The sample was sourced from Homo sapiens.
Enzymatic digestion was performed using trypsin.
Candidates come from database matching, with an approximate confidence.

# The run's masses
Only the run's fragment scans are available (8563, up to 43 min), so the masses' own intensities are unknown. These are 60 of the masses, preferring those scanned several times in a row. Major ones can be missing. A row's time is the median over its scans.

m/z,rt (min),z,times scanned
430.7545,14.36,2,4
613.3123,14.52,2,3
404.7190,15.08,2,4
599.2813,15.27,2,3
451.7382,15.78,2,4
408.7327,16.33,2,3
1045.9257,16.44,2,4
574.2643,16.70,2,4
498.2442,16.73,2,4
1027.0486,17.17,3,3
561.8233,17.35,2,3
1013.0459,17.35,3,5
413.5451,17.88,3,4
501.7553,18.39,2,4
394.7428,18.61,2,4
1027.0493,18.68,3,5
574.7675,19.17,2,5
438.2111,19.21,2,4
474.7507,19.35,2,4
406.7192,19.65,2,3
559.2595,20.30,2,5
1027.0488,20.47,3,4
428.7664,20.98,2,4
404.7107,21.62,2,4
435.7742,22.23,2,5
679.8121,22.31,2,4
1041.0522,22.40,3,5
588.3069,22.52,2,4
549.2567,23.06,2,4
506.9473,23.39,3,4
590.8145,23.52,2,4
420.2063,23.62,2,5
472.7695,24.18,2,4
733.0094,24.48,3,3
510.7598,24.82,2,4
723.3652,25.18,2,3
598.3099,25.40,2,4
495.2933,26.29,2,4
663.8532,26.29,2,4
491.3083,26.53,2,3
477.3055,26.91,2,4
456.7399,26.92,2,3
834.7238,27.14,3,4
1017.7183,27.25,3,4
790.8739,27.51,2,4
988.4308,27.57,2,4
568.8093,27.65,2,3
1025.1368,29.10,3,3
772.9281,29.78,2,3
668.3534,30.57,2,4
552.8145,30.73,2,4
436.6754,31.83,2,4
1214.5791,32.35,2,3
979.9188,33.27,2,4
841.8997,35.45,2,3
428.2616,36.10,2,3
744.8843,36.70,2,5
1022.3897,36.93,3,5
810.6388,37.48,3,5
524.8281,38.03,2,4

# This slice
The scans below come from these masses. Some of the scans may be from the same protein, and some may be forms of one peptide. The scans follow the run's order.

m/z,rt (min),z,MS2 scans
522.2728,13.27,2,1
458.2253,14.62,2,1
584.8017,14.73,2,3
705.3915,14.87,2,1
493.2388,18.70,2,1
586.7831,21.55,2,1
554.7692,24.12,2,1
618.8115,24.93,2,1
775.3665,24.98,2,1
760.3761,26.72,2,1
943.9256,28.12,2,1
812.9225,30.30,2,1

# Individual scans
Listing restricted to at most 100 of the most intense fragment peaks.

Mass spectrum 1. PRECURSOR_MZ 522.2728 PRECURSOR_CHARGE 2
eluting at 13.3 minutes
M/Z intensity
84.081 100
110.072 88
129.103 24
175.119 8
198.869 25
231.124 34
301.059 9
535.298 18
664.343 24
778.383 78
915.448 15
Possible sequences:
#1 KHNENFVR (99%)
Fragment assignments: 84.081: imm K-NH3, 110.072: imm H, 778.383: y6, 664.343: y5, 535.298: y4, 915.448: y7, 175.119: y1

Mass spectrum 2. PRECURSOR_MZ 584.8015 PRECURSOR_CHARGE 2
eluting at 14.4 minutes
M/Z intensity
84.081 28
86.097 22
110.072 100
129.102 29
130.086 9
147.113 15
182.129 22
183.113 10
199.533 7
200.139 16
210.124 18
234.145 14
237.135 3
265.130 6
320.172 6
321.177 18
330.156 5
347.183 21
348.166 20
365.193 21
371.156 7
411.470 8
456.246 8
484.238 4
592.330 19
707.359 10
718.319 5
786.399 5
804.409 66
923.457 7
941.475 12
Possible sequences:
#1 QVHPDTGISSK (99%)
Fragment assignments: 110.072: imm H, 804.409: y8, 129.102: y1-H2O, 84.081: imm K-NH3, 86.097: imm L/I, 347.183: b3-H2O, 365.193: b3, 348.166: b3-NH3, 592.330: y6, 210.124: b2-H2O, 321.177: y3, 200.139: a2, 147.113: y1, 234.145: y2, 941.475: y9, 707.359: y7, 130.086: y1-NH3, 923.457: y9-H2O, 371.156: int(PDTG), 786.399: y8-H2O, 718.319: b7-NH3, 484.238: int(PDTGI), 237.135: int(VH)

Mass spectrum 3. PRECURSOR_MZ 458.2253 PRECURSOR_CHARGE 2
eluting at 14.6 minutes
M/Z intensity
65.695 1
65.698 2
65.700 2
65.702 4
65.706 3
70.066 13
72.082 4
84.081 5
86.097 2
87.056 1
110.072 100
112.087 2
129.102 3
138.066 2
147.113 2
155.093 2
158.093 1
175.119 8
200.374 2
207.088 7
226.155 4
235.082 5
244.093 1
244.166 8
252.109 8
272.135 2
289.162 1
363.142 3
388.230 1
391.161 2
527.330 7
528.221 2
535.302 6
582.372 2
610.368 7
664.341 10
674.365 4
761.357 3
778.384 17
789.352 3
Relative to scan 1, this peptide measures about 128.09 Da lighter. Shared peaks include scan 1's y1, y4, y5 and y6.
Possible sequences:
#1 HNENFVR (90%)
Fragment assignments: 110.072: imm H, 778.384: y6, 664.341: y5, 175.119: y1, 252.109: b2, 535.302: y4, 235.082: b2-NH3, 72.082: imm V, 761.357: y6-NH3, 363.142: b3-H2O, 112.087: imm R-NH3, 391.161: int(ENF), 158.093: y1-NH3, 87.056: imm N, 244.093: int(NE)

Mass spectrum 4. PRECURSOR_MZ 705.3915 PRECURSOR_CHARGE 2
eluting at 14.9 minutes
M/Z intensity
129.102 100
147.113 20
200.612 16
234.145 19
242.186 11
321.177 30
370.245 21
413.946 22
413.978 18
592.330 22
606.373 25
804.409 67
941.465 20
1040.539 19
Against scan 2, the neutral mass is about 241.18 Da heavier. The peaks in common include scan 2's y1, y2, y3, y6, y8 and y9. Shifted by that mass: that scan's b3 to 606.373 (b5 here).
Possible sequences:
#1 LKQVHPDTGISSK (99%)
Fragment assignments: 129.102: y1-H2O, 804.409: y8, 321.177: y3, 606.373: b5, 592.330: y6, 370.245: b3, 941.465: y9, 147.113: y1, 234.145: y2, 1040.539: y10, 242.186: b2

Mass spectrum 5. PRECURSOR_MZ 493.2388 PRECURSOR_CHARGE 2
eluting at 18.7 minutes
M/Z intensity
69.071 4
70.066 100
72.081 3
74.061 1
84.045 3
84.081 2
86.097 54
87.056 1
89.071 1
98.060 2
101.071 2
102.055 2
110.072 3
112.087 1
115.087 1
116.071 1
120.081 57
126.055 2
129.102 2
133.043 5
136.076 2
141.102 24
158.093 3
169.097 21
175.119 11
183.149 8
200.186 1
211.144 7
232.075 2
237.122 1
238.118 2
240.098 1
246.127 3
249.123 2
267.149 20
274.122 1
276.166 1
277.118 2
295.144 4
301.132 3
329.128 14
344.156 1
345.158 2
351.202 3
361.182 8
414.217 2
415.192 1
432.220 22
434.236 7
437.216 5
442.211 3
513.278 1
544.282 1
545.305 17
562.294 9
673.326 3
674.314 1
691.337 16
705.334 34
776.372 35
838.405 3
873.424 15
Possible sequences:
#1 FFEQGTTR (95%)
Fragment assignments: 120.081: imm F, 267.149: a2, 691.337: y6, 175.119: y1, 562.294: y5, 434.236: y4, 295.144: b2, 838.405: y7, 673.326: y6-H2O, 84.045: imm E-H2O, 158.093: y1-NH3, 102.055: imm E, 101.071: imm Q, 112.087: imm R-NH3, 74.061: imm T, 276.166: y2, 544.282: y5-H2O, 674.314: y6-NH3

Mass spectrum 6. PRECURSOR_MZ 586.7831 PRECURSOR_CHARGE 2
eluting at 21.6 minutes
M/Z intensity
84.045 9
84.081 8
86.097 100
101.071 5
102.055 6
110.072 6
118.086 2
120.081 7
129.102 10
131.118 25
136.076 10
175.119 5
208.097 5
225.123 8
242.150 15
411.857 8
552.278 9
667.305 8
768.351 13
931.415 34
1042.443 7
Possible sequences:
#1 LQYTDETFR (99%)
Fragment assignments: 86.097: imm L/I, 931.415: y7, 242.150: b2, 768.351: y6, 136.076: imm Y, 552.278: y4, 84.045: imm E-H2O, 225.123: b2-NH3, 667.305: y5, 1042.443: y8-NH3, 120.081: imm F, 102.055: imm E, 175.119: y1, 101.071: imm Q

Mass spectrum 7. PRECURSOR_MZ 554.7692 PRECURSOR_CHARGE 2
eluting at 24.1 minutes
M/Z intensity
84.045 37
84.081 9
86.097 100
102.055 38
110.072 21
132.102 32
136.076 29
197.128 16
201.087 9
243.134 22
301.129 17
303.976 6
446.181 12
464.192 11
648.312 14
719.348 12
Possible sequences:
#1 HYYIAAEEI (99%)
Fragment assignments: 86.097: imm L/I, 102.055: imm E, 84.045: imm E-H2O, 132.102: y1, 136.076: imm Y, 243.134: y2-H2O, 110.072: imm H, 301.129: b2, 648.312: b5, 446.181: b3-H2O, 719.348: b6, 464.192: b3, 201.087: int(AE)

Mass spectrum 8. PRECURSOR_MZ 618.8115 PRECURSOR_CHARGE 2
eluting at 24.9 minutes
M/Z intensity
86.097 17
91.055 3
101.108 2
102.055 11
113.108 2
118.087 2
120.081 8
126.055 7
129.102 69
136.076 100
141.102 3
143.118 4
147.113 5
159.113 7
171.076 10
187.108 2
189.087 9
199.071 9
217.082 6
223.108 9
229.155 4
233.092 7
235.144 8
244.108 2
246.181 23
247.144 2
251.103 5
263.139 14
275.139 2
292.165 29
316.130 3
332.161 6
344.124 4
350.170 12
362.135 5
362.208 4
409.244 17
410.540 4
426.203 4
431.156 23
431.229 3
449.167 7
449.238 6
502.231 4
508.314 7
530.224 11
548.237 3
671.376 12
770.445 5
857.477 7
Possible sequences:
#1 ESYSVYVYKV (99%)
Fragment assignments: 136.076: imm Y, 292.165: int(YK), 246.181: y2, 409.244: y3, 263.139: int(VY), 671.376: y5, 350.170: int(YSV), 102.055: a1, 223.108: int(SY-CO), 189.087: a2, 199.071: b2-H2O, 235.144: int(VY-CO), 159.113: int(SV-CO), 233.092: int(SY-H2O), 449.167: b4-H2O, 508.314: y4, 857.477: y7, 217.082: b2, 449.238: int(SVYV), 332.161: int(YSV-H2O), 251.103: int(SY), 770.445: y6, 362.135: b3-H2O, 362.208: int(VYV), 426.203: int(YVY), 229.155: y2-NH3, 548.237: b5-H2O, 118.087: y1, 187.108: int(SV), 101.108: imm K

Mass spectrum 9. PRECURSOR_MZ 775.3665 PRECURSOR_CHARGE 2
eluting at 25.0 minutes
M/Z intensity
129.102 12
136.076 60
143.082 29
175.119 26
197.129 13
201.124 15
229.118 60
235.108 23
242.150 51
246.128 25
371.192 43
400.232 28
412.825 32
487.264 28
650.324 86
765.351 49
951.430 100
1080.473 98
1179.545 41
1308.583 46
Possible sequences:
#1 AAVEVEWDYSPQR (99%)
Fragment assignments: 951.430: y7, 1080.473: y8, 650.324: y5, 229.118: int(VE), 136.076: imm Y, 242.150: b3, 765.351: y6, 1308.583: y10, 371.192: b4, 1179.545: y9, 143.082: b2, 400.232: y3, 487.264: y4, 175.119: y1, 201.124: int(VE-CO)

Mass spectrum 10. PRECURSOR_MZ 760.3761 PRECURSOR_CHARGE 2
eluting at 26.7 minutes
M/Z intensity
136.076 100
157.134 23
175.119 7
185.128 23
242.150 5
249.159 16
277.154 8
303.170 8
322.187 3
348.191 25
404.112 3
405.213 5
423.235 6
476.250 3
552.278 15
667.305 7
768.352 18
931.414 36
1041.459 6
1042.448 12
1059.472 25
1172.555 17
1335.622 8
Compared with scan 6, this peptide measures about 347.19 Da heavier. The peaks in common include that scan's y1, y4, y5, y6 and y7.
Possible sequences:
#1 ALYLQYTDETFR (99%)
Fragment assignments: 136.076: imm Y, 931.414: y7, 1059.472: y8, 348.191: b3, 185.128: b2, 157.134: a2, 768.352: y6, 1172.555: y9, 249.159: int(LY-CO), 552.278: y4, 1042.448: y8-NH3, 277.154: int(LY), 1335.622: y10, 175.119: y1, 667.305: y5, 1041.459: y8-H2O, 423.235: y3, 405.213: int(YLQ), 242.150: int(LQ), 322.187: y2

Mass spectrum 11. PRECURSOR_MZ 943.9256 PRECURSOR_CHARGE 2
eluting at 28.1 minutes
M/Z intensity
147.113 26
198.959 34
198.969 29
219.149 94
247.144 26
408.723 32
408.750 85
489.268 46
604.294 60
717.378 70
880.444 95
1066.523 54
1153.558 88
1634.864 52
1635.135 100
Possible sequences:
#1 VFDENESWYLDDNIK (99%)
Fragment assignments: 880.444: y7, 219.149: a2, 1153.558: y9, 717.378: y6, 604.294: y5, 1066.523: y8, 489.268: y4, 147.113: y1, 247.144: b2

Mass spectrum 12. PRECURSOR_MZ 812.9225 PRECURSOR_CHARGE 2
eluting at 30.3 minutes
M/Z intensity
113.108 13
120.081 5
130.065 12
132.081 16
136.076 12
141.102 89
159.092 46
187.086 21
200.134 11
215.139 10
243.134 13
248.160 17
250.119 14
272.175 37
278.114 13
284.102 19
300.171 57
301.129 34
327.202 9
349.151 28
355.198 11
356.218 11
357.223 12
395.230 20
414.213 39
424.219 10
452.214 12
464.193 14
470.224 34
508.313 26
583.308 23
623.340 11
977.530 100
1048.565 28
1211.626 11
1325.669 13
Possible sequences:
#1 IWNYAPSGIDIFTK (99%)
Fragment assignments: 977.530: y9, 300.171: b2, 159.092: imm W, 414.213: b3, 272.175: a2, 301.129: int(WN), 470.224: int(PSGID), 1048.565: y10, 349.151: int(NYA), 508.313: y4, 583.308: int(PSGIDI), 395.230: y3, 248.160: y2, 464.193: int(WNY), 250.119: int(NY-CO), 278.114: int(NY), 1325.669: y12, 136.076: imm Y, 1211.626: y11, 355.198: int(PSGI), 623.340: y5, 120.081: imm F

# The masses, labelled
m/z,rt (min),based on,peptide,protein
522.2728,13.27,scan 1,KHNENFVR,TTLL13
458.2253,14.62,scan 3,HNENFVR,TTLL13
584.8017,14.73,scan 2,QVHPDTGISSK,H2BC5 (or a close relative)
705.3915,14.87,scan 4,LKQVHPDTGISSK,H2BC5 (or a close relative)
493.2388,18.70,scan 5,FFEQGTTR,CP
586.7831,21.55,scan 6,LQYTDETFR,CP
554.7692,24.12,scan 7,HYYIAAEEI,CP
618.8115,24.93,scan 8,ESYSVYVYKV,H2BC5 (or a close relative)
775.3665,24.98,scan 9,AAVEVEWDYSPQR,CP
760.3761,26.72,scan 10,ALYLQYTDETFR,CP
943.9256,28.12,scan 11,VFDENESWYLDDNIK,CP
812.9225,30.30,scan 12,IWNYAPSGIDIFTK,CP

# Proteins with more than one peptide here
- Scans 1 and 3: 2 peptides of Tubulin polyglutamylase TTLL13 (TTLL13, A6NNM8). These scans cover residues 297-304 of its 815 residues.
- Scans 2, 4 and 8: 3 peptides of Histone H2B type 1-D (H2BC5, P58876). These scans cover residues 36-58 of its 126 residues. Each could also come from a close relative.
- Scans 5, 6, 7, 9, 10, 11 and 12: 7 peptides of Ceruloplasmin (CP, P00450). These scans cover residues 70-81, 373-395, 408-415, 737-749 and 922-936 of its 1065 residues.